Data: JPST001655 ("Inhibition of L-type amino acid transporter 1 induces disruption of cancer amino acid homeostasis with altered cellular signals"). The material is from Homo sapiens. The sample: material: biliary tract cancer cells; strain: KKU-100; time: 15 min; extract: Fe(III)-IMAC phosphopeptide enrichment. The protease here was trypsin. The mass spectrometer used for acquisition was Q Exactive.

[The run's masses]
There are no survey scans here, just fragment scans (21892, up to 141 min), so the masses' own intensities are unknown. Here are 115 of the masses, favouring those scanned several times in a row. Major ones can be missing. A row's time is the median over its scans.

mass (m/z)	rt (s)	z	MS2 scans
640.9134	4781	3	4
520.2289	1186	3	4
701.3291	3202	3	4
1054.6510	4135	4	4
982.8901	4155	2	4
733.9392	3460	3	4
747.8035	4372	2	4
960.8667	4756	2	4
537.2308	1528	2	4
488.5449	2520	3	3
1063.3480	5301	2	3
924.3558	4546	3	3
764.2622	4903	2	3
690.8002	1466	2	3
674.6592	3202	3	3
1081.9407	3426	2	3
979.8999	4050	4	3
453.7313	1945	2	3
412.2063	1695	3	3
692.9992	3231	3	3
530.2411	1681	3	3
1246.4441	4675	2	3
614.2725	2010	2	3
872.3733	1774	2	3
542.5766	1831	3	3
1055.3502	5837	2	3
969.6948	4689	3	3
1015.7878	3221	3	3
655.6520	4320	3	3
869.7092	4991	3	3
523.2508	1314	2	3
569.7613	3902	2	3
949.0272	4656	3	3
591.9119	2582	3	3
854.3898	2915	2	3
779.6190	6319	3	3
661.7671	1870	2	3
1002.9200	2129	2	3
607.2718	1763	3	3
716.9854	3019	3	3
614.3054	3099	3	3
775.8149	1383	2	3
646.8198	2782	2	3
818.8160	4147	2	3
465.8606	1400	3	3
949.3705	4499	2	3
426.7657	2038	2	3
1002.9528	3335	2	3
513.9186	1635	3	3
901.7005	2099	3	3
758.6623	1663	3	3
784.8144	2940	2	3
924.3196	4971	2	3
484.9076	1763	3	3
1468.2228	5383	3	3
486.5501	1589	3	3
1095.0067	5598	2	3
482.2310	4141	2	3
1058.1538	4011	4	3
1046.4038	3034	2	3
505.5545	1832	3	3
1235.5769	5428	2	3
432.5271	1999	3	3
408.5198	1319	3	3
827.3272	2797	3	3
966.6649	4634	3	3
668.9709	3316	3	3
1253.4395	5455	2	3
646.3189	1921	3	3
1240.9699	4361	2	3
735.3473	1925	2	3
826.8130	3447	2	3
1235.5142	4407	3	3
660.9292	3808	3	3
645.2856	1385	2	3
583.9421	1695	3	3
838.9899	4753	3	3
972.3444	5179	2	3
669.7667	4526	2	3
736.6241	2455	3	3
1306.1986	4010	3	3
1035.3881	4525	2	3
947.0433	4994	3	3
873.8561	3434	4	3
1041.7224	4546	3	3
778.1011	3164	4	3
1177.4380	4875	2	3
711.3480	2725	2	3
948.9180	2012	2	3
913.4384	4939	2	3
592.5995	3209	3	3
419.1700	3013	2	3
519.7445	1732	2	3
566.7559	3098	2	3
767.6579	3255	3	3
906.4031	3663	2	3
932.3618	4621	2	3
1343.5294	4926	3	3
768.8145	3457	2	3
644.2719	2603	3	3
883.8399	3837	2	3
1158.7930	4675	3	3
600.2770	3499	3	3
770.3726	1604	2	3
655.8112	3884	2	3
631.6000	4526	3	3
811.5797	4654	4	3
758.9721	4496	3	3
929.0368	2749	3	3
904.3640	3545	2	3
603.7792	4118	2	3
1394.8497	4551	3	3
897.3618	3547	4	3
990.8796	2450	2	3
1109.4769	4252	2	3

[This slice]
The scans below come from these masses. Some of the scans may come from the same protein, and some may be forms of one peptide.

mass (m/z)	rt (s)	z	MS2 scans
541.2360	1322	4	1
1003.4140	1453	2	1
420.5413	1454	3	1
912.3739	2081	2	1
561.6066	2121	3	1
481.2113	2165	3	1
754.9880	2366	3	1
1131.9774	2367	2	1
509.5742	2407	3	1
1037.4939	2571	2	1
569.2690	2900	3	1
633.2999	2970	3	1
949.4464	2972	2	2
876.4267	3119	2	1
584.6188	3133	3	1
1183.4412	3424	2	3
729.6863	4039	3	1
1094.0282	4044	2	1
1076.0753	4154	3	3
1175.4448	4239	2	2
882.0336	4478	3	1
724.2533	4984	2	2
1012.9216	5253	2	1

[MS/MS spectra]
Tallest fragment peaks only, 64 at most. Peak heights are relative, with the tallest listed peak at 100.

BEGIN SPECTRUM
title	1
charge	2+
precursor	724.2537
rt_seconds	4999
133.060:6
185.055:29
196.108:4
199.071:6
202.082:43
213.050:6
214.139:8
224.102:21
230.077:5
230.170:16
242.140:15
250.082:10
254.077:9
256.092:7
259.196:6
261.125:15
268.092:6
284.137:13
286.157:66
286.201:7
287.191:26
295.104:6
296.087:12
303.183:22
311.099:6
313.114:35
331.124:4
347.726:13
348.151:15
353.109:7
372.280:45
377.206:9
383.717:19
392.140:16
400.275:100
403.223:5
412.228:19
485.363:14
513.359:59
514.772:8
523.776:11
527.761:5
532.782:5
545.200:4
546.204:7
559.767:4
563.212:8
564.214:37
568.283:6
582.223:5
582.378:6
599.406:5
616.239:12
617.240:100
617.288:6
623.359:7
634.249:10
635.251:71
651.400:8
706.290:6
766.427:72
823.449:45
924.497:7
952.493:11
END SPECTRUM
Identified fragments: y1 133.060, b1 287.191, b2 400.275, b3 513.359, y2-H3PO4 202.082, y3-H3PO4 331.124, b4-H3PO4 582.378, a1 259.196, a2 372.280, a3 485.363, tag ion 230.170
Sequence: [+229.1629]-GIIS[+79.9663]S[+79.9663]DGES[+79.9663]N (probable, 95%)
From: HIRA-interacting protein 3 (HIRIP3, Q9BW71)

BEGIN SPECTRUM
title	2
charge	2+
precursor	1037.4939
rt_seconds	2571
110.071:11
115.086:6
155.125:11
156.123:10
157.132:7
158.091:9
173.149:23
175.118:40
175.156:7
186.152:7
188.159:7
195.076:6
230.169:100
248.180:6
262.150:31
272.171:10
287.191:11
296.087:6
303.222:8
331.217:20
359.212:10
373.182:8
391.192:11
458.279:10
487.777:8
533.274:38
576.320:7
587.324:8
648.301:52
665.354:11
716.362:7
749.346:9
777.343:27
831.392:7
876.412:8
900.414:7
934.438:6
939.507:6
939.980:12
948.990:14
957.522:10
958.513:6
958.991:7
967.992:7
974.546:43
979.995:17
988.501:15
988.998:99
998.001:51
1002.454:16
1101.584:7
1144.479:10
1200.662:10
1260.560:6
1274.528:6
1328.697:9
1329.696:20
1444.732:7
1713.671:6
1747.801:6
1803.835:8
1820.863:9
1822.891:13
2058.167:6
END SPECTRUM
Identified fragments: y1 175.118, y2 262.150, y3 391.192, y6 974.546, b1 331.217, b3 533.274, b4 648.301, b5 777.343, b6 876.412, y1-NH3 158.091, y3-H2O 373.182, y6-NH3 957.522, y10-H3PO4 1328.697, b8-H3PO4 1002.454, a1 303.222, a5 749.346, parent-H3PO4²⁺ 988.501, tag ion 230.169
Sequence: [+229.1629]-TSDDEVGS[+79.9663]PK[+229.1629]EESR (secure, 99%)
From: Aftiphilin (AFTPH, Q6ULP2)

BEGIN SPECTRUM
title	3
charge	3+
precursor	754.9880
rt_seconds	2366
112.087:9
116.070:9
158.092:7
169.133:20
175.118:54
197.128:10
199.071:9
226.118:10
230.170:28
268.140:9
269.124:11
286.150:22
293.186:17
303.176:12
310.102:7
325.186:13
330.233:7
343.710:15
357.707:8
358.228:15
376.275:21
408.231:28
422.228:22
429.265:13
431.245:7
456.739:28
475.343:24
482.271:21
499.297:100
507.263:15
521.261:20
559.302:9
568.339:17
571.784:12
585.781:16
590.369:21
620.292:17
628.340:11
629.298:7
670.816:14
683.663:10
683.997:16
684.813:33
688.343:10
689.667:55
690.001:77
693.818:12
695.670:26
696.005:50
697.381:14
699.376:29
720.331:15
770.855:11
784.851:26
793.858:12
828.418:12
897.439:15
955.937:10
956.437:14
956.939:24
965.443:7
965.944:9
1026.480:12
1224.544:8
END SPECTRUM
Identified fragments: y1 175.118, y2 303.176, y4 499.297, y5 628.340, y6 699.376, y7 828.418, b1 358.228, b2 429.265, b3²⁺ 293.186, b4²⁺ 357.707, b5²⁺ 422.228, y1-NH3 158.092, y2-NH3 286.150, y4-NH3 482.271, y8-H3PO4 897.439, y9-H3PO4 1026.480, b3-NH3 568.339, b4-NH3 697.381, b6-H3PO4²⁺ 456.739, b7-H3PO4²⁺ 521.261, b8-H3PO4²⁺ 585.781, a1 330.233, internal PVQ 325.186, Imm-R-NH3 112.087, tag ion 230.170
Sequence: [+229.1629]-QAREES[+79.9663]EES[+79.9663]EAEPVQR (secure, 99%)
From: HIRA-interacting protein 3 (HIRIP3, Q9BW71)

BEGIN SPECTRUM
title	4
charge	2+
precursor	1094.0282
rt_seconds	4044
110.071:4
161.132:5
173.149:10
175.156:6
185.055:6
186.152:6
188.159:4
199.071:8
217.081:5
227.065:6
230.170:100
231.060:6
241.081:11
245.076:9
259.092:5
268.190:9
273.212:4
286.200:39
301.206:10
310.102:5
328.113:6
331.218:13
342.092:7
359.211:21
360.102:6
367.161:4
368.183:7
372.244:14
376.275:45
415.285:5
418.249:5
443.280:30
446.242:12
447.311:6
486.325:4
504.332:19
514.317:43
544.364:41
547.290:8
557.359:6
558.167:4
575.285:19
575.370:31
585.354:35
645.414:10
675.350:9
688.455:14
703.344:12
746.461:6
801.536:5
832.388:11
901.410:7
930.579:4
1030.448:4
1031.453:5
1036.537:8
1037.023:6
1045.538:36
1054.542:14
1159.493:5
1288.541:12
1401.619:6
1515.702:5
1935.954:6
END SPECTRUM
Identified fragments: y1 376.275, y2 504.332, y3 575.370, y4 688.455, y5 801.536, y6 930.579, b1 359.211, b2 446.242, b3 575.285, b4 703.344, b5 832.388, y2-H2O 486.325, y3-H2O 557.359, b6-H3PO4 901.410, b7-H3PO4 1030.448, b8-H3PO4 1159.493, b9-H3PO4 1288.541, b10-H3PO4 1401.619, a1 331.218, a2 418.249, a3 547.290, a4 675.350, tag ion 230.170
Sequence: [+229.1629]-ESEQES[+79.9663]EEEILAQK[+229.1629] (secure, 99%)
From: HIRA-interacting protein 3 (HIRIP3, Q9BW71)

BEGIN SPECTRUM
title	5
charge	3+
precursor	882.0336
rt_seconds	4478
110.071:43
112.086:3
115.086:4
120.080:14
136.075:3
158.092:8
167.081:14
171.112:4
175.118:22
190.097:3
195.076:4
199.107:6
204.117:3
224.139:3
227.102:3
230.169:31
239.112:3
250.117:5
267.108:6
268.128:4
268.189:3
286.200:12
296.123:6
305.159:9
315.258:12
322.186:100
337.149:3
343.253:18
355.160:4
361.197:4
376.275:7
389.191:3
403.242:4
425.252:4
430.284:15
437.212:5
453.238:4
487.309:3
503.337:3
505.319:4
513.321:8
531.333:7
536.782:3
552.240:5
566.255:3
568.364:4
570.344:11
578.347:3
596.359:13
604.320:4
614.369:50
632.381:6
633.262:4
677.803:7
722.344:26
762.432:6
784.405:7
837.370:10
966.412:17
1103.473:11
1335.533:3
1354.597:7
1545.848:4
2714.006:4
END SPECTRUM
Identified fragments: y1 175.118, y2 322.186, y3 437.212, y4 566.255, y6 722.344, y7 837.370, y8 966.412, y9 1103.473, y9²⁺ 552.240, b1 343.253, b2 430.284, b3 531.333, b4 632.381, y1-NH3 158.092, y2-NH3 305.159, b3-H2O 513.321, b4-H2O 614.369, a1 315.258, a3 503.337, internal TP-CO 171.112, internal TP 199.107, internal HE-CO 239.112, internal HE 267.108, Imm-H 110.071, Imm-R-NH3 112.086, Imm-F 120.080, tag ion 230.169
Sequence: [+229.1629]-LSTTPS[+79.9663]PTS[+79.9663]S[+79.9663]LHEDGVEDFR (uncertain, 40%); alternatively [+229.1629]-LSTTPS[+79.9663]PT[+79.9663]S[+79.9663]SLHEDGVEDFR (outside chance, 20%); alternatively [+229.1629]-LSTTPS[+79.9663]PT[+79.9663]SS[+79.9663]LHEDGVEDFR (outside chance, 15%); alternatively [+229.1629]-LSTT[+79.9663]PS[+79.9663]PTSS[+79.9663]LHEDGVEDFR (outside chance, 5%); alternatively something unlisted (outside chance, 20%)
The site of the modification is ambiguous.
From: TOX high mobility group box family member 4 (TOX4, O94842), if the peptide is right

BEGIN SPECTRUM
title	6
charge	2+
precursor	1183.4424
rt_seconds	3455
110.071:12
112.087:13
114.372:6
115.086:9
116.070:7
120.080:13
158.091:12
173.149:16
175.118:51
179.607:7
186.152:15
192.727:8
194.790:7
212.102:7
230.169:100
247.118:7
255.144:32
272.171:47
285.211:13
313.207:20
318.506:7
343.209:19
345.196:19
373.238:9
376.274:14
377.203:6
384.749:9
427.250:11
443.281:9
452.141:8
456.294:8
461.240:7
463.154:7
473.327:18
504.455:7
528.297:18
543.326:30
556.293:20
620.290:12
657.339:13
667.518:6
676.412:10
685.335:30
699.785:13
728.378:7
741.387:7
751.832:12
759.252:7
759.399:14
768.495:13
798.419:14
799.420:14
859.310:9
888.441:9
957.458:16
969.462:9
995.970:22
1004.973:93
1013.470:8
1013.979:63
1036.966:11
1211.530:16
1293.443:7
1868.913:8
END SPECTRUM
Identified fragments: y1 175.118, y2 272.171, y3 343.209, y4 456.294, y5 543.326, y7 759.399, y8 888.441, b1 377.203, b3 620.290, y1-NH3 158.091, y2-NH3 255.144, y7-H2O 741.387, y9-H3PO4 957.458, b2-CH4SO 427.250, b3-CH4SO 556.293, b4-CH4SO 685.335, b5-CH4SO 798.419, b8-H2O 1293.443, Imm-R-NH3 112.087, tag ion 230.169, b5-CH4SO M+1 799.420
Sequence: [+229.1629]-M[+15.9949]NEEIS[+79.9663]S[+79.9663]DS[+79.9663]ESESLAPR (probable, 85%); alternatively something unlisted (outside chance, 15%)
From: U3 small nucleolar RNA-interacting protein 2 (RRP9, O43818)

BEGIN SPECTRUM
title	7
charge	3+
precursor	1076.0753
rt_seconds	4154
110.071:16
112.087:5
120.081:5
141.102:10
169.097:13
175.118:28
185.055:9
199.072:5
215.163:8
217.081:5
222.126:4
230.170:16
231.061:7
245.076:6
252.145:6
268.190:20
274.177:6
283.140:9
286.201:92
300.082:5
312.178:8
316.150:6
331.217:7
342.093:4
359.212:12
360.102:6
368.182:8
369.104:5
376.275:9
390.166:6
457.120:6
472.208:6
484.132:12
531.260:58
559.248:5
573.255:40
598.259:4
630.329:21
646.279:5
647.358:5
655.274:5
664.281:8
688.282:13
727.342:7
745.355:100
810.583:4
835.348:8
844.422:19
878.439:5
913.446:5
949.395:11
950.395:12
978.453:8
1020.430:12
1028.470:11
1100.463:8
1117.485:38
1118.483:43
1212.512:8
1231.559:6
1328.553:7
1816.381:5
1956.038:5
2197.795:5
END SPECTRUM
Identified fragments: y1 175.118, y2 312.178, y3 472.208, y4 573.255, y5 688.282, y6 835.348, y7 949.395, y8 1020.430, y9 1117.485, y9²⁺ 559.248, b1 359.212, b3 531.260, b4 630.329, b5 745.355, b6 844.422, y9-NH3 1100.463, b5-H2O 727.342, b7-H3PO4 913.446, b8-H3PO4 1028.470, a1 331.217, internal PA-CO 141.102, internal PA 169.097, internal DT-H2O 199.072, internal DT 217.081, internal DD 231.061, internal DE 245.076, internal PAN 283.140, internal DDE-H2O 342.093, internal DDE 360.102, internal PANFDT 646.279, Imm-H 110.071, Imm-R-NH3 112.087, Imm-F 120.081, tag ion 230.170, y7 M+1 950.395, y9 M+1 1118.483
Sequence: [+229.1629]-EGDVDVS[+79.9663]DS[+79.9663]DDEDDNLPANFDTC[+57.0215]HR (secure, 99%)
From: RNA polymerase I-specific transcription initiation factor RRN3 (RRN3, Q9NYV6)

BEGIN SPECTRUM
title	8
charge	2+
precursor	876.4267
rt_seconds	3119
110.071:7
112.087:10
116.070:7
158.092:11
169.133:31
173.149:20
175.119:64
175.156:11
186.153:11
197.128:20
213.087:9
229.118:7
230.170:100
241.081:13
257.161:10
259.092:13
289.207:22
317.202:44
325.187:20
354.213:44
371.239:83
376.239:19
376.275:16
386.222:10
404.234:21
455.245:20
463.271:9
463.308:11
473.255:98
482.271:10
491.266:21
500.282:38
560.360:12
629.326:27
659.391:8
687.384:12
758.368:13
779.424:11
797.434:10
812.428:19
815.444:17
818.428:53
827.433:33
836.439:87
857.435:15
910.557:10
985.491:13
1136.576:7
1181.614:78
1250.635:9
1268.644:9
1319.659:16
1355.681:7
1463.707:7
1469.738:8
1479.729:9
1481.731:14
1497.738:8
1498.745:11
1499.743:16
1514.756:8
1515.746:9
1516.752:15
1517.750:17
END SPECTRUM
Identified fragments: y1 175.119, y3 371.239, y4 500.282, y5 629.326, y6 758.368, y7 857.435, y8 985.491, y10 1181.614, b1 317.202, b2 404.234, y1-NH3 158.092, y2-NH3 257.161, y3-NH3 354.213, y4-H2O 482.271, y11-H3PO4 1250.635, b2-H2O 386.222, b3-H3PO4 473.255, b6-H3PO4 797.434, a1 289.207, a2 376.239, parent-H3PO4²⁺ 827.433, internal PV-CO 169.133, internal PV 197.128, internal VE 229.118, internal EE-H2O 241.081, internal EE 259.092, internal PVQ 325.187, Imm-R-NH3 112.087, tag ion 230.170
Sequence: [+229.1629]-SSS[+79.9663]PVQVEEEPVR (probable, 95%)
From: Phosphatase and actin regulator 4 (PHACTR4, Q8IZ21)

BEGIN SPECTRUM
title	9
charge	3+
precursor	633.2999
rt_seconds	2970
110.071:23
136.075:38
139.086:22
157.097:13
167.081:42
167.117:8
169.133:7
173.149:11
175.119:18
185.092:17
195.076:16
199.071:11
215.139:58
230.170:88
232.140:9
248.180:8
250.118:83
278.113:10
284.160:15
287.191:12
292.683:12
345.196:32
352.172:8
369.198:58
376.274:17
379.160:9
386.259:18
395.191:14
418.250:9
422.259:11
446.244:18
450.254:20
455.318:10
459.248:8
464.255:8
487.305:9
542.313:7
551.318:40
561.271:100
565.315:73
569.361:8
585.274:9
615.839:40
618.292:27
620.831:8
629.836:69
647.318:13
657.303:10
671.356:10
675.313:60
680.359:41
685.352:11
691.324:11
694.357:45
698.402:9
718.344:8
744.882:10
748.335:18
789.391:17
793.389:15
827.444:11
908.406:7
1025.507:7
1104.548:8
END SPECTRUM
Identified fragments: y2 215.139, b1 345.196, b2 446.244, b3 561.271, b4 618.292, b5 675.313, b7²⁺ 565.315, b8²⁺ 629.836, b9²⁺ 694.357, y3-H3PO4 284.160, b5-H2O 657.303, b8-H2O²⁺ 620.831, b9-H2O²⁺ 685.352, b11-H3PO4²⁺ 793.389, a2 418.250, a5 647.318, internal GGPK[+229.1629] 569.361, tag ion 230.170
Sequence: [+229.1629]-DTDGGPK[+229.1629]EEES[+79.9663]PV (secure, 99%)
From: Monocarboxylate transporter 1 (SLC16A1, P53985)

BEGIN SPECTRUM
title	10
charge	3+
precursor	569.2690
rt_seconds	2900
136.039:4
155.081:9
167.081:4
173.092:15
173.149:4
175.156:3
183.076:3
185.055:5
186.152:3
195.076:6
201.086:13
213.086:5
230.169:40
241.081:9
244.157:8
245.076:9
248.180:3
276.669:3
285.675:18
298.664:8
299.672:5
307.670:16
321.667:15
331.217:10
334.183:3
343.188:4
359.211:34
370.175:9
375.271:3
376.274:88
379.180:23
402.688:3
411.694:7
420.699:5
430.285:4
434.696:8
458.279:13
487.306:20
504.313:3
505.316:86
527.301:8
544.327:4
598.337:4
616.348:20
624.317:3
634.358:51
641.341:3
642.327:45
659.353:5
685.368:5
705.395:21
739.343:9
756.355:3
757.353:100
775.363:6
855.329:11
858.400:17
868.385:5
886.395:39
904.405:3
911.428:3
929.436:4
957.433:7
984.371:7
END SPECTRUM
Identified fragments: y8 757.353, y8²⁺ 379.180, y10 957.433, b1 359.211, b2 458.279, y8-H2O 739.343, y8-H2O²⁺ 370.175, b3-H2O 527.301, b4-H2O 642.327, b6-H2O 858.400, b7-H2O 929.436, a1 331.217, a2 430.285, tag ion 230.169
Sequence: [+229.1629]-EVSDSEAGGGPQGER with an M+2 precursor (outside chance, 30%); alternatively something unlisted (favoured, 70%)
From: HIRA-interacting protein 3 (HIRIP3, Q9BW71), if the peptide is right

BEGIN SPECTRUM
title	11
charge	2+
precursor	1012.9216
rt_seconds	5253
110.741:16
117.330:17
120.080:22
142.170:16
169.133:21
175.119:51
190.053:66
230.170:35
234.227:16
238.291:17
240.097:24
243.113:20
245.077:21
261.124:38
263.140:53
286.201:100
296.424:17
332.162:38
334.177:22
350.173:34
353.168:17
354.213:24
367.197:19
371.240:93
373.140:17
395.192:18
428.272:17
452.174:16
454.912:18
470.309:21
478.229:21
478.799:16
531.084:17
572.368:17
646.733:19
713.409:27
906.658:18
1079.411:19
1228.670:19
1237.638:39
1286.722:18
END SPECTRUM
Identified fragments: y1 175.119, y3 371.240, y4 470.309, y6 713.409, b1 190.053, y3-NH3 354.213
Sequence: [+42.0106]-M[+15.9949]EDEQPDS[+79.9663]LEGWVPVR (uncertain, 55%); alternatively something unlisted (uncertain, 45%)
From: WASP homolog-associated protein with actin, membranes and microtubules (WHAMM, Q8TF30), if the peptide is right

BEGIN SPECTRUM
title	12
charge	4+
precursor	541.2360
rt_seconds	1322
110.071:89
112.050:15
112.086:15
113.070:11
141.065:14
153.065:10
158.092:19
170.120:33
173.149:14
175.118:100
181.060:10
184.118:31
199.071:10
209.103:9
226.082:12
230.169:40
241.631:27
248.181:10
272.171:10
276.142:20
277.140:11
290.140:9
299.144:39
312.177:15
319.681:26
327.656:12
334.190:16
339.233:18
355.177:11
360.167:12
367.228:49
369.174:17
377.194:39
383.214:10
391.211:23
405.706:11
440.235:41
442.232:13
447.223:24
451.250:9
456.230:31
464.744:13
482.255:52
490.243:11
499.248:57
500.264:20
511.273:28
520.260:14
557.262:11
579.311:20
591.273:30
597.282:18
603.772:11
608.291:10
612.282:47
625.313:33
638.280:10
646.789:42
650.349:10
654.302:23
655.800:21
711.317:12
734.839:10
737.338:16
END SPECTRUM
Identified fragments: y1 175.118, y6²⁺ 334.190, y7²⁺ 391.211, y9²⁺ 499.248, b1 367.228, b1²⁺ 184.118, b2 482.255, b2²⁺ 241.631, b3 597.282, b3²⁺ 299.144, b4 654.302, b4²⁺ 327.656, y1-NH3 158.092, y3-NH3 451.250, y5-NH3 579.311, y6-NH3 650.349, y8-NH3²⁺ 447.223, y9-H2O²⁺ 490.243, y11-H3PO4²⁺ 591.273, b3-H2O²⁺ 290.140, b5-H2O 737.338, b5-H2O²⁺ 369.174, a1 339.233, internal AH 209.103, Imm-H 110.071, Imm-R-NH3 112.086, tag ion 230.169
Sequence: [+229.1629]-HDDGTQS[+79.9663]DSENAGAHRR (uncertain, 45%); alternatively [+229.1629]-HDDGTQSDS[+79.9663]ENAGAHRR (outside chance, 30%); alternatively [+229.1629]-HDDGT[+79.9663]QSDSENAGAHRR (outside chance, 25%)
The site of the modification is ambiguous.
From: Centrosomal protein of 170 kDa (CEP170, Q5SW79)

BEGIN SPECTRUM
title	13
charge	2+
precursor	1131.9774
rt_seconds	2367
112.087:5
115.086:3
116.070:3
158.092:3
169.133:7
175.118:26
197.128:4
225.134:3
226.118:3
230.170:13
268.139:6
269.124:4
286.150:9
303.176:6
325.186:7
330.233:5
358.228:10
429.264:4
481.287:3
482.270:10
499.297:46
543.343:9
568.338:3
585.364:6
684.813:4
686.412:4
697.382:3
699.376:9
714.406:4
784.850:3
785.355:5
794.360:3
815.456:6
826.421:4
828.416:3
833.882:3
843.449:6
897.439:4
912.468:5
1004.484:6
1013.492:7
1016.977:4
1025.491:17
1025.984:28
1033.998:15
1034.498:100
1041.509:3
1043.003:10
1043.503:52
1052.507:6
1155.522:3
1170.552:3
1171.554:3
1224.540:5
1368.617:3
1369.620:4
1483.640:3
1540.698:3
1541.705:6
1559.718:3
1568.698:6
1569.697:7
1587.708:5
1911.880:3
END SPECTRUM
Same neutral mass as scan 3, at another charge and at about the same time. Recurring here: scan 3's b1, b2, y1, y2, y4, y6 and y7.
Identified fragments: y1 175.118, y2 303.176, y4 499.297, y6 699.376, y7 828.416, b1 358.228, b2 429.264, b3 585.364, b4 714.406, b5 843.449, y1-NH3 158.092, y2-NH3 286.150, y4-H2O 481.287, y4-NH3 482.270, y8-H3PO4 897.439, y10-H3PO4 1155.522, b3-NH3 568.338, b4-NH3 697.382, b5-NH3 826.421, b6-H3PO4 912.468, b7-H3PO4 1041.509, b8-H3PO4 1170.552, a1 330.233, a4 686.412, a5 815.456, internal PVQ 325.186, Imm-R-NH3 112.087, tag ion 230.170, b8-H3PO4 M+1 1171.554
Sequence: [+229.1629]-QAREES[+79.9663]EES[+79.9663]EAEPVQR (secure, 99%)
From: HIRA-interacting protein 3 (HIRIP3, Q9BW71)

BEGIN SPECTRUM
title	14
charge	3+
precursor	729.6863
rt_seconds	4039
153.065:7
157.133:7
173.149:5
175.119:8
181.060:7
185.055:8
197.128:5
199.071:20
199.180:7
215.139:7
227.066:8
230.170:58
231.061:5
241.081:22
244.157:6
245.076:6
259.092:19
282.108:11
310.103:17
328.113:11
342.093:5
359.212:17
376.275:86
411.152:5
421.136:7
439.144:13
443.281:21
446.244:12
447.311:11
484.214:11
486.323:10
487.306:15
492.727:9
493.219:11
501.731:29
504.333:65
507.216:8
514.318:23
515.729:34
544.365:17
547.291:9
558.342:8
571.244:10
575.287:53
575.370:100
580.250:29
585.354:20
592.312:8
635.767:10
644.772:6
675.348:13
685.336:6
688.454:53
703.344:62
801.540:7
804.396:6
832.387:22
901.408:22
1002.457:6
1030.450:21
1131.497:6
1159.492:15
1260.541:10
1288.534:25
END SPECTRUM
Same neutral mass as scan 4, at another charge and at about the same time. The peaks in common include that scan's b3, b4, b5, y1, y2, y3, y4 and y5.
Identified fragments: y1 376.275, y2 504.333, y3 575.370, y4 688.454, y5 801.540, b1 359.212, b2 446.244, b3 575.287, b4 703.344, b5 832.387, y2-H2O 486.323, y2-NH3 487.306, y2-NH3²⁺ 244.157, y3-NH3 558.342, b4-H2O 685.336, b6-H3PO4 901.408, b7-H3PO4 1030.450, b8-H3PO4 1159.492, b9-H3PO4 1288.534, a3 547.291, a4 675.348, a5 804.396, internal EE-H2O 241.081, internal EE 259.092, tag ion 230.170
Sequence: [+229.1629]-ESEQES[+79.9663]EEEILAQK[+229.1629] (secure, 99%)
From: HIRA-interacting protein 3 (HIRIP3, Q9BW71)

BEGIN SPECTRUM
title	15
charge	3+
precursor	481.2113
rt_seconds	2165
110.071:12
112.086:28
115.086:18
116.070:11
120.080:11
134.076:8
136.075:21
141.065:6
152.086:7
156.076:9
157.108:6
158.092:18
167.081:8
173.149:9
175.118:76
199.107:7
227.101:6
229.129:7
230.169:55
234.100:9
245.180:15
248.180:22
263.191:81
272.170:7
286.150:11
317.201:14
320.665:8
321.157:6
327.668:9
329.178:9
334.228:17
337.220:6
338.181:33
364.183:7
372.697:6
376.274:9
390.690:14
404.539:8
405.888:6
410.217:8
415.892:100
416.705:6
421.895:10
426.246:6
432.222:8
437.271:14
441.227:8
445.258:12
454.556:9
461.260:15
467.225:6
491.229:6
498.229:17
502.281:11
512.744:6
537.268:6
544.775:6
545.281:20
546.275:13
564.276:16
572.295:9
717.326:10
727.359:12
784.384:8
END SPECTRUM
Identified fragments: y1 376.274, y4 727.359, y4²⁺ 364.183, y5 784.384, y3-NH3²⁺ 272.170, tag ion 230.169
Sequence: [+229.1629]-C[+57.0215]S[+79.9663]TGS[+79.9663]PSK[+229.1629] (outside chance, 15%); alternatively [+229.1629]-C[+57.0215]STGS[+79.9663]PS[+79.9663]K[+229.1629] (outside chance, 10%); alternatively [+229.1629]-C[+57.0215]S[+79.9663]TGSPS[+79.9663]K[+229.1629] (outside chance, 10%); alternatively [+229.1629]-C[+57.0215]ST[+79.9663]GS[+79.9663]PSK[+229.1629] (outside chance, 5%); alternatively something unlisted (uncertain, 60%)
The site of the modification is ambiguous.
From: Centrosomal protein of 170 kDa (CEP170, Q5SW79), if the peptide is right

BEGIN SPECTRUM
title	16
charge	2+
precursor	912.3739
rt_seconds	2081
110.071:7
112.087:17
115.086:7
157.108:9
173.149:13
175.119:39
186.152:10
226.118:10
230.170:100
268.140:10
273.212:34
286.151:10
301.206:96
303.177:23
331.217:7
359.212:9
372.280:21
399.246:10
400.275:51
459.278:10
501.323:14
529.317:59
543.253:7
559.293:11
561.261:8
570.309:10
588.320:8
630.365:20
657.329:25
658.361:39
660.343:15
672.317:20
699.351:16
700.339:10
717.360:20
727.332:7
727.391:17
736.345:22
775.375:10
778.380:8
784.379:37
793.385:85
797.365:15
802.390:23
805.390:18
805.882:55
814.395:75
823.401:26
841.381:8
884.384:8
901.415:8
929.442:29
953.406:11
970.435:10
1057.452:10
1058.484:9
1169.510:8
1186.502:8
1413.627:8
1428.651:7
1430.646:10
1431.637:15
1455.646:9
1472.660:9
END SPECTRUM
Identified fragments: y1 175.119, y2 303.177, y3 459.278, y4 588.320, y5 717.360, b1 301.206, b2 400.275, b3 529.317, b4 658.361, y1-H2O 157.108, y2-NH3 286.151, y4-H2O 570.309, y5-H2O 699.351, y5-NH3 700.339, y7-H3PO4 901.415, a1 273.212, a2 372.280, a3 501.323, a4 630.365, internal EERQ 543.253, Imm-R-NH3 112.087, tag ion 230.170
Sequence: [+229.1629]-AVEES[+79.9663]S[+79.9663]DEERQR (secure, 99%)
From: HIRA-interacting protein 3 (HIRIP3, Q9BW71)

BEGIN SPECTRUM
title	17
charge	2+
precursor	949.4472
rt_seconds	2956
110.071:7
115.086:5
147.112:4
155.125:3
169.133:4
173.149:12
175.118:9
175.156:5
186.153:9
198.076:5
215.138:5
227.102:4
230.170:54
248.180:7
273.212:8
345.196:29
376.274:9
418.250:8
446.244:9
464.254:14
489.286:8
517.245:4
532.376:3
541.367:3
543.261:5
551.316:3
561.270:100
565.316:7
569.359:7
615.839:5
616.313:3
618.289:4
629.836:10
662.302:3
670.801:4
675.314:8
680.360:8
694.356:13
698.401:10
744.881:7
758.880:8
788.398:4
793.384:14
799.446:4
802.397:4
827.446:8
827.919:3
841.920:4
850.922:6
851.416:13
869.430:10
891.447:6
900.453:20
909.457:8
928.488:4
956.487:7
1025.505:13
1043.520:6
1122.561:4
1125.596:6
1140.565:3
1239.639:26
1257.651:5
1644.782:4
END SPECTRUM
Same neutral mass as scan 9, in a different charge state and at about the same time. Recurring here: scan 9's b2, b3, b4, b5, b7²⁺, b8²⁺, b9²⁺ and y2.
Identified fragments: y2 215.138, b1 345.196, b2 446.244, b3 561.270, b4 618.289, b5 675.314, b7²⁺ 565.316, b8²⁺ 629.836, b9²⁺ 694.356, b10²⁺ 758.880, y8-H3PO4 1125.596, y10-H3PO4 1239.639, b3-H2O 543.261, b11-H3PO4²⁺ 793.384, b12-H3PO4²⁺ 841.920, a2 418.250, parent-H3PO4²⁺ 900.453, internal GGPK[+229.1629] 569.359, tag ion 230.170
Sequence: [+229.1629]-DTDGGPK[+229.1629]EEES[+79.9663]PV (secure, 99%)
From: Monocarboxylate transporter 1 (SLC16A1, P53985)

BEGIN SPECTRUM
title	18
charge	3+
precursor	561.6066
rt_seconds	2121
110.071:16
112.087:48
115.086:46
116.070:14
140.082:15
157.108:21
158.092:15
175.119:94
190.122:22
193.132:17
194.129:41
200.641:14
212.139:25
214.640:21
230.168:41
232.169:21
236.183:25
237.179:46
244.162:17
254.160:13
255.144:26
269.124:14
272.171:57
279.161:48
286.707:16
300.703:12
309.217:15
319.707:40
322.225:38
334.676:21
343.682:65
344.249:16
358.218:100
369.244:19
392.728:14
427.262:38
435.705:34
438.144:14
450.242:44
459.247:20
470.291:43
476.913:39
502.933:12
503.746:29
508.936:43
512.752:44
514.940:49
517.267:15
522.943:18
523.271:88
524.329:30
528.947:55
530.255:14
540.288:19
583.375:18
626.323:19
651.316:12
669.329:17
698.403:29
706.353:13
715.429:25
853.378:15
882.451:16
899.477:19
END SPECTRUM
Identified fragments: y1 175.119, y2 272.171, y3²⁺ 214.640, y4²⁺ 279.161, y5²⁺ 343.682, b2²⁺ 244.162, b3²⁺ 300.703, b4 715.429, b4²⁺ 358.218, y1-H2O 157.108, y1-NH3 158.092, y2-H2O 254.160, y2-NH3 255.144, y4-NH3 540.288, y5-NH3 669.329, y5-H2O²⁺ 334.676, y7-H3PO4²⁺ 435.705, b2-NH3 470.291, b3-NH3 583.375, b4-NH3 698.403, b5-H3PO4²⁺ 392.728, b6-H3PO4 899.477, b6-H3PO4²⁺ 450.242, parent-H3PO4³⁺ 528.947, Imm-R-NH3 112.087, tag ion 230.168
Sequence: [+229.1629]-RTLDS[+79.9663]DEERPR (secure, 99%)
From: HIRA-interacting protein 3 (HIRIP3, Q9BW71)

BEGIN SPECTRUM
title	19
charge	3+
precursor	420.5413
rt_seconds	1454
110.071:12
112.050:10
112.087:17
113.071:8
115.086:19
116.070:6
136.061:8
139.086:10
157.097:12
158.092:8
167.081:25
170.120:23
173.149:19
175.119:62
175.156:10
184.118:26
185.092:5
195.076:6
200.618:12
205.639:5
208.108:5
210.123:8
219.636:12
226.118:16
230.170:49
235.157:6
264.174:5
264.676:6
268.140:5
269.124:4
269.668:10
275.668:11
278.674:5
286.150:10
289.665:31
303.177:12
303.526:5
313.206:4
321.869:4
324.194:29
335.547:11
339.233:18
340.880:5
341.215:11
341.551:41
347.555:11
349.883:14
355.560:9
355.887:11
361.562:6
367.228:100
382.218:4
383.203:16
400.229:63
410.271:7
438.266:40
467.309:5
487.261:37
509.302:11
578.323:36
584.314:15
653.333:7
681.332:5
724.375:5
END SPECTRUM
Identified fragments: y1 175.119, y2 303.177, y3 400.229, y3²⁺ 200.618, y4 487.261, y5 584.314, b1 367.228, b1²⁺ 184.118, b2 438.266, b2²⁺ 219.636, b3 509.302, y1-NH3 158.092, y2-NH3 286.150, y3-H2O 382.218, y3-NH3 383.203, y6-H3PO4 653.333, y7-H3PO4 724.375, b4-H3PO4 578.323, b4-H3PO4²⁺ 289.665, a1 339.233, a2 410.271, internal PS-CO 157.097, internal PS-H2O 167.081, internal PS 185.092, internal PQ 226.118, Imm-H 110.071, Imm-R-NH3 112.087, tag ion 230.170
Sequence: [+229.1629]-HAAS[+79.9663]PSPQR (secure, 99%)
From: Dapper homolog 2 (DACT2, Q5SW24)

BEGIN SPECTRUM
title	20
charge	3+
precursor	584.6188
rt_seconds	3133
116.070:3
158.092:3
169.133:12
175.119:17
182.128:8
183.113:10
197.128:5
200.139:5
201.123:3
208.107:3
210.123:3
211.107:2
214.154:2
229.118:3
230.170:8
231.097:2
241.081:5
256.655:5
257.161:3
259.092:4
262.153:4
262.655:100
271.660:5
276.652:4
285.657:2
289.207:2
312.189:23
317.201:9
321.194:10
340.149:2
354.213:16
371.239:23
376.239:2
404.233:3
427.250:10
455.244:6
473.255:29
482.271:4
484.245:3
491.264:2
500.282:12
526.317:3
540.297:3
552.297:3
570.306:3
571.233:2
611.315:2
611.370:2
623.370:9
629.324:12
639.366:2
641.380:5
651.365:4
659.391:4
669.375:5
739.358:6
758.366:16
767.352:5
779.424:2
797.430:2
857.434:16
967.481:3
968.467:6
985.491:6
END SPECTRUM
The same neutral mass as scan 8, in a different charge state and at about the same time. The peaks in common include that scan's b2, y1, y3, y4, y5, y6, y7 and y8.
Identified fragments: y1 175.119, y3 371.239, y4 500.282, y5 629.324, y6 758.366, y7 857.434, y8 985.491, b1 317.201, b2 404.233, b3 571.233, b5 767.352, y1-NH3 158.092, y2-NH3 257.161, y3-NH3 354.213, y4-H2O 482.271, y5-H2O 611.315, y8-H2O 967.481, y8-NH3 968.467, y8-H2O²⁺ 484.245, b3-H3PO4 473.255, b4-H3PO4 570.306, b5-H3PO4 669.375, b6-H3PO4 797.430, a1 289.207, a2 376.239, a5 739.358, internal PV-CO 169.133, internal PV 197.128, internal VE-CO 201.123, internal VE-H2O 211.107, internal VE 229.118, internal EE-CO 231.097, internal EE-H2O 241.081, internal EE 259.092, tag ion 230.170
Sequence: [+229.1629]-SSS[+79.9663]PVQVEEEPVR (secure, 98%)
From: Phosphatase and actin regulator 4 (PHACTR4, Q8IZ21)

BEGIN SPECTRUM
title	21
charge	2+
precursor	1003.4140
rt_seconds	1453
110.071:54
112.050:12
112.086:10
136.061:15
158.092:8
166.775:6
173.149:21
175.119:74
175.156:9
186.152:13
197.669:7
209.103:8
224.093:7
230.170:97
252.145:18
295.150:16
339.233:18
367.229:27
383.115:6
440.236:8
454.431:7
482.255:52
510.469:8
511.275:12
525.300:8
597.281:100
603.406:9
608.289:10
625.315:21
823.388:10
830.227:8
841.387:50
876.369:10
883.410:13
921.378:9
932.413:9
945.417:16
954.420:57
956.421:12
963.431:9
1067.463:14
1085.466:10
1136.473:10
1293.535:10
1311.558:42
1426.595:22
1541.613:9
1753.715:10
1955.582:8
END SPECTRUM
Identified fragments: y1 175.119, y4 440.236, y5 511.275, y6 625.315, y8 841.387, y9 956.421, b1 367.229, b2 482.255, b3 597.281, b6 883.410, y1-NH3 158.092, y2-NH3 295.150, y6-NH3 608.289, y13-H3PO4 1311.558, y14-H3PO4 1426.595, y15-H3PO4 1541.613, b8-H3PO4 1067.463, a1 339.233, parent-H3PO4²⁺ 954.420, internal AH 209.103, Imm-H 110.071, Imm-R-NH3 112.086, tag ion 230.170
Sequence: [+229.1629]-HDDGTQS[+79.9663]DSENAGAHR (probable, 90%)
From: Centrosomal protein of 170 kDa (CEP170, Q5SW79)

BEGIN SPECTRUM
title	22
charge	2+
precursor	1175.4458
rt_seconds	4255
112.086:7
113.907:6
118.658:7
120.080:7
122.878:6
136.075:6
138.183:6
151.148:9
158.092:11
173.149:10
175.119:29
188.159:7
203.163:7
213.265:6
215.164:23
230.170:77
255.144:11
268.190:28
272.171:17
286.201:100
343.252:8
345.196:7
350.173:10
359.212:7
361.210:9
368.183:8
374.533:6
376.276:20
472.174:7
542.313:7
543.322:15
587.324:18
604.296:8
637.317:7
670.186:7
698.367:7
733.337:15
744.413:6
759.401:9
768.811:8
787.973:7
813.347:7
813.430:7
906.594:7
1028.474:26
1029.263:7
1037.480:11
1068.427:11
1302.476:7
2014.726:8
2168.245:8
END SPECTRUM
Relative to scan 6, the neutral mass is about 15.99 Da lighter. Recurring here: that scan's y1, y2, y5 and y7. Moved by the same mass: that scan's b1 to 361.210, b3 to 604.296.
Identified fragments: y1 175.119, y2 272.171, y5 543.322, y7 759.401, b1 361.210, b3 604.296, b4 733.337, y1-NH3 158.092, y2-NH3 255.144, Imm-R-NH3 112.086, tag ion 230.170
Sequence: [+229.1629]-MNEEIS[+79.9663]S[+79.9663]DS[+79.9663]ESESLAPR (favoured, 70%); alternatively something unlisted (outside chance, 30%)
From: U3 small nucleolar RNA-interacting protein 2 (RRP9, O43818), if the peptide is right

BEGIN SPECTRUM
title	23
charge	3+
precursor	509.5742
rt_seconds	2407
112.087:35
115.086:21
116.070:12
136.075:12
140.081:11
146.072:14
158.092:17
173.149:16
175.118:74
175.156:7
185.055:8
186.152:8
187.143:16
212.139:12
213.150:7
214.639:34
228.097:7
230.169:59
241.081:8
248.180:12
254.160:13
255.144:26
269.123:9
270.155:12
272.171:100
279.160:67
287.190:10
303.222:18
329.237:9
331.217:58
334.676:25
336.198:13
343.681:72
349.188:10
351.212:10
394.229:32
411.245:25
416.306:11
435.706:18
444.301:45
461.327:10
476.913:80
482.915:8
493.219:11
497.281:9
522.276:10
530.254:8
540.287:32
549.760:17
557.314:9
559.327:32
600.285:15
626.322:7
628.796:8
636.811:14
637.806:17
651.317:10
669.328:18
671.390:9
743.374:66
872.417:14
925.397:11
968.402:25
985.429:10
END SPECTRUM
Against scan 18, this peptide measures about 156.10 Da lighter. Shared peaks include that scan's y1, y2, y3²⁺, y4²⁺ and y5²⁺. Moved by the same mass: scan 18's b4 to 559.327 (b3 here).
Identified fragments: y1 175.118, y2 272.171, y3²⁺ 214.639, y4 557.314, y4²⁺ 279.160, y5²⁺ 343.681, b1 331.217, b2 444.301, b3 559.327, y1-NH3 158.092, y2-H2O 254.160, y2-NH3 255.144, y3-NH3 411.245, y4-NH3 540.287, y4-H2O²⁺ 270.155, y5-NH3 669.328, y5-H2O²⁺ 334.676, y7-H3PO4²⁺ 435.706, y8-H3PO4 985.429, y8-H3PO4²⁺ 493.219, y9-H3PO4²⁺ 549.760, b5-H3PO4 743.374, b6-H3PO4 872.417, a1 303.222, a2 416.306, parent-H3PO4³⁺ 476.913, Imm-R-NH3 112.087, tag ion 230.169
Sequence: [+229.1629]-TLDS[+79.9663]DEERPR (secure, 99%)
From: HIRA-interacting protein 3 (HIRIP3, Q9BW71)

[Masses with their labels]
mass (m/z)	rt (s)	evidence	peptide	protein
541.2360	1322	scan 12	[+229.1629]-HDDGTQS[+79.9663]DSENAGAHRR (site uncertain)	CEP170
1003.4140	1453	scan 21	[+229.1629]-HDDGTQS[+79.9663]DSENAGAHR	CEP170
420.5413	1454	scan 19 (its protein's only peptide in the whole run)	[+229.1629]-HAAS[+79.9663]PSPQR	DACT2 (rests on one peptide)
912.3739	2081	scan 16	[+229.1629]-AVEES[+79.9663]S[+79.9663]DEERQR	HIRIP3
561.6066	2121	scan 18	[+229.1629]-RTLDS[+79.9663]DEERPR	HIRIP3
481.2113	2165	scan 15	[+229.1629]-C[+57.0215]S[+79.9663]TGS[+79.9663]PSK[+229.1629] (only a guess)	CEP170, if the peptide is right
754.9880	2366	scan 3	[+229.1629]-QAREES[+79.9663]EES[+79.9663]EAEPVQR	HIRIP3
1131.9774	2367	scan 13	[+229.1629]-QAREES[+79.9663]EES[+79.9663]EAEPVQR	HIRIP3
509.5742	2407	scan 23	[+229.1629]-TLDS[+79.9663]DEERPR	HIRIP3
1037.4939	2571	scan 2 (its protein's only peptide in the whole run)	[+229.1629]-TSDDEVGS[+79.9663]PK[+229.1629]EESR	AFTPH (rests on one peptide)
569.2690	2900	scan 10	[+229.1629]-EVSDSEAGGGPQGER with an M+2 precursor (only a guess)	HIRIP3, if the peptide is right
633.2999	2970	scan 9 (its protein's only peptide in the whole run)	[+229.1629]-DTDGGPK[+229.1629]EEES[+79.9663]PV	SLC16A1 (rests on one peptide)
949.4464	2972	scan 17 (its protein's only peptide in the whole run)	[+229.1629]-DTDGGPK[+229.1629]EEES[+79.9663]PV	SLC16A1 (rests on one peptide)
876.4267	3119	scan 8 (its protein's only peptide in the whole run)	[+229.1629]-SSS[+79.9663]PVQVEEEPVR	PHACTR4 (rests on one peptide)
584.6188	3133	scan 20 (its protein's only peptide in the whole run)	[+229.1629]-SSS[+79.9663]PVQVEEEPVR	PHACTR4 (rests on one peptide)
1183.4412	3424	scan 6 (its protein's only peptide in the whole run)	[+229.1629]-M[+15.9949]NEEIS[+79.9663]S[+79.9663]DS[+79.9663]ESESLAPR	RRP9 (rests on one peptide)
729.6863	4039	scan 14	[+229.1629]-ESEQES[+79.9663]EEEILAQK[+229.1629]	HIRIP3
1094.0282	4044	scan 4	[+229.1629]-ESEQES[+79.9663]EEEILAQK[+229.1629]	HIRIP3
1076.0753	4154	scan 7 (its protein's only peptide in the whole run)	[+229.1629]-EGDVDVS[+79.9663]DS[+79.9663]DDEDDNLPANFDTC[+57.0215]HR	RRN3 (rests on one peptide)
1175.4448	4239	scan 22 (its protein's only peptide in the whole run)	[+229.1629]-MNEEIS[+79.9663]S[+79.9663]DS[+79.9663]ESESLAPR (uncertain)	RRP9, if the peptide is right (rests on one peptide)
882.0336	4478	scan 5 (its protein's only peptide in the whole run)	[+229.1629]-LSTTPS[+79.9663]PTS[+79.9663]S[+79.9663]LHEDGVEDFR (only a guess)	TOX4, if the peptide is right (rests on one peptide)
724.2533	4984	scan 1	[+229.1629]-GIIS[+79.9663]S[+79.9663]DGES[+79.9663]N	HIRIP3
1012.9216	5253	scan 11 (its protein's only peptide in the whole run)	[+42.0106]-M[+15.9949]EDEQPDS[+79.9663]LEGWVPVR (uncertain)	WHAMM, if the peptide is right (rests on one peptide)

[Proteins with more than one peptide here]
- Scans 1, 3, 4, 13, 14, 16, 18 and 23: 6 peptides of HIRA-interacting protein 3 (HIRIP3, Q9BW71). These scans cover residues 138-149, 191-206, 222-235, 526-536 and 547-556 of its 556 residues. Scan 10 may belong here too.
- Scans 12 and 21: 2 peptides of Centrosomal protein of 170 kDa (CEP170, Q5SW79). These scans cover residues 373-389 of its 1584 residues. Scan 15 may belong here too.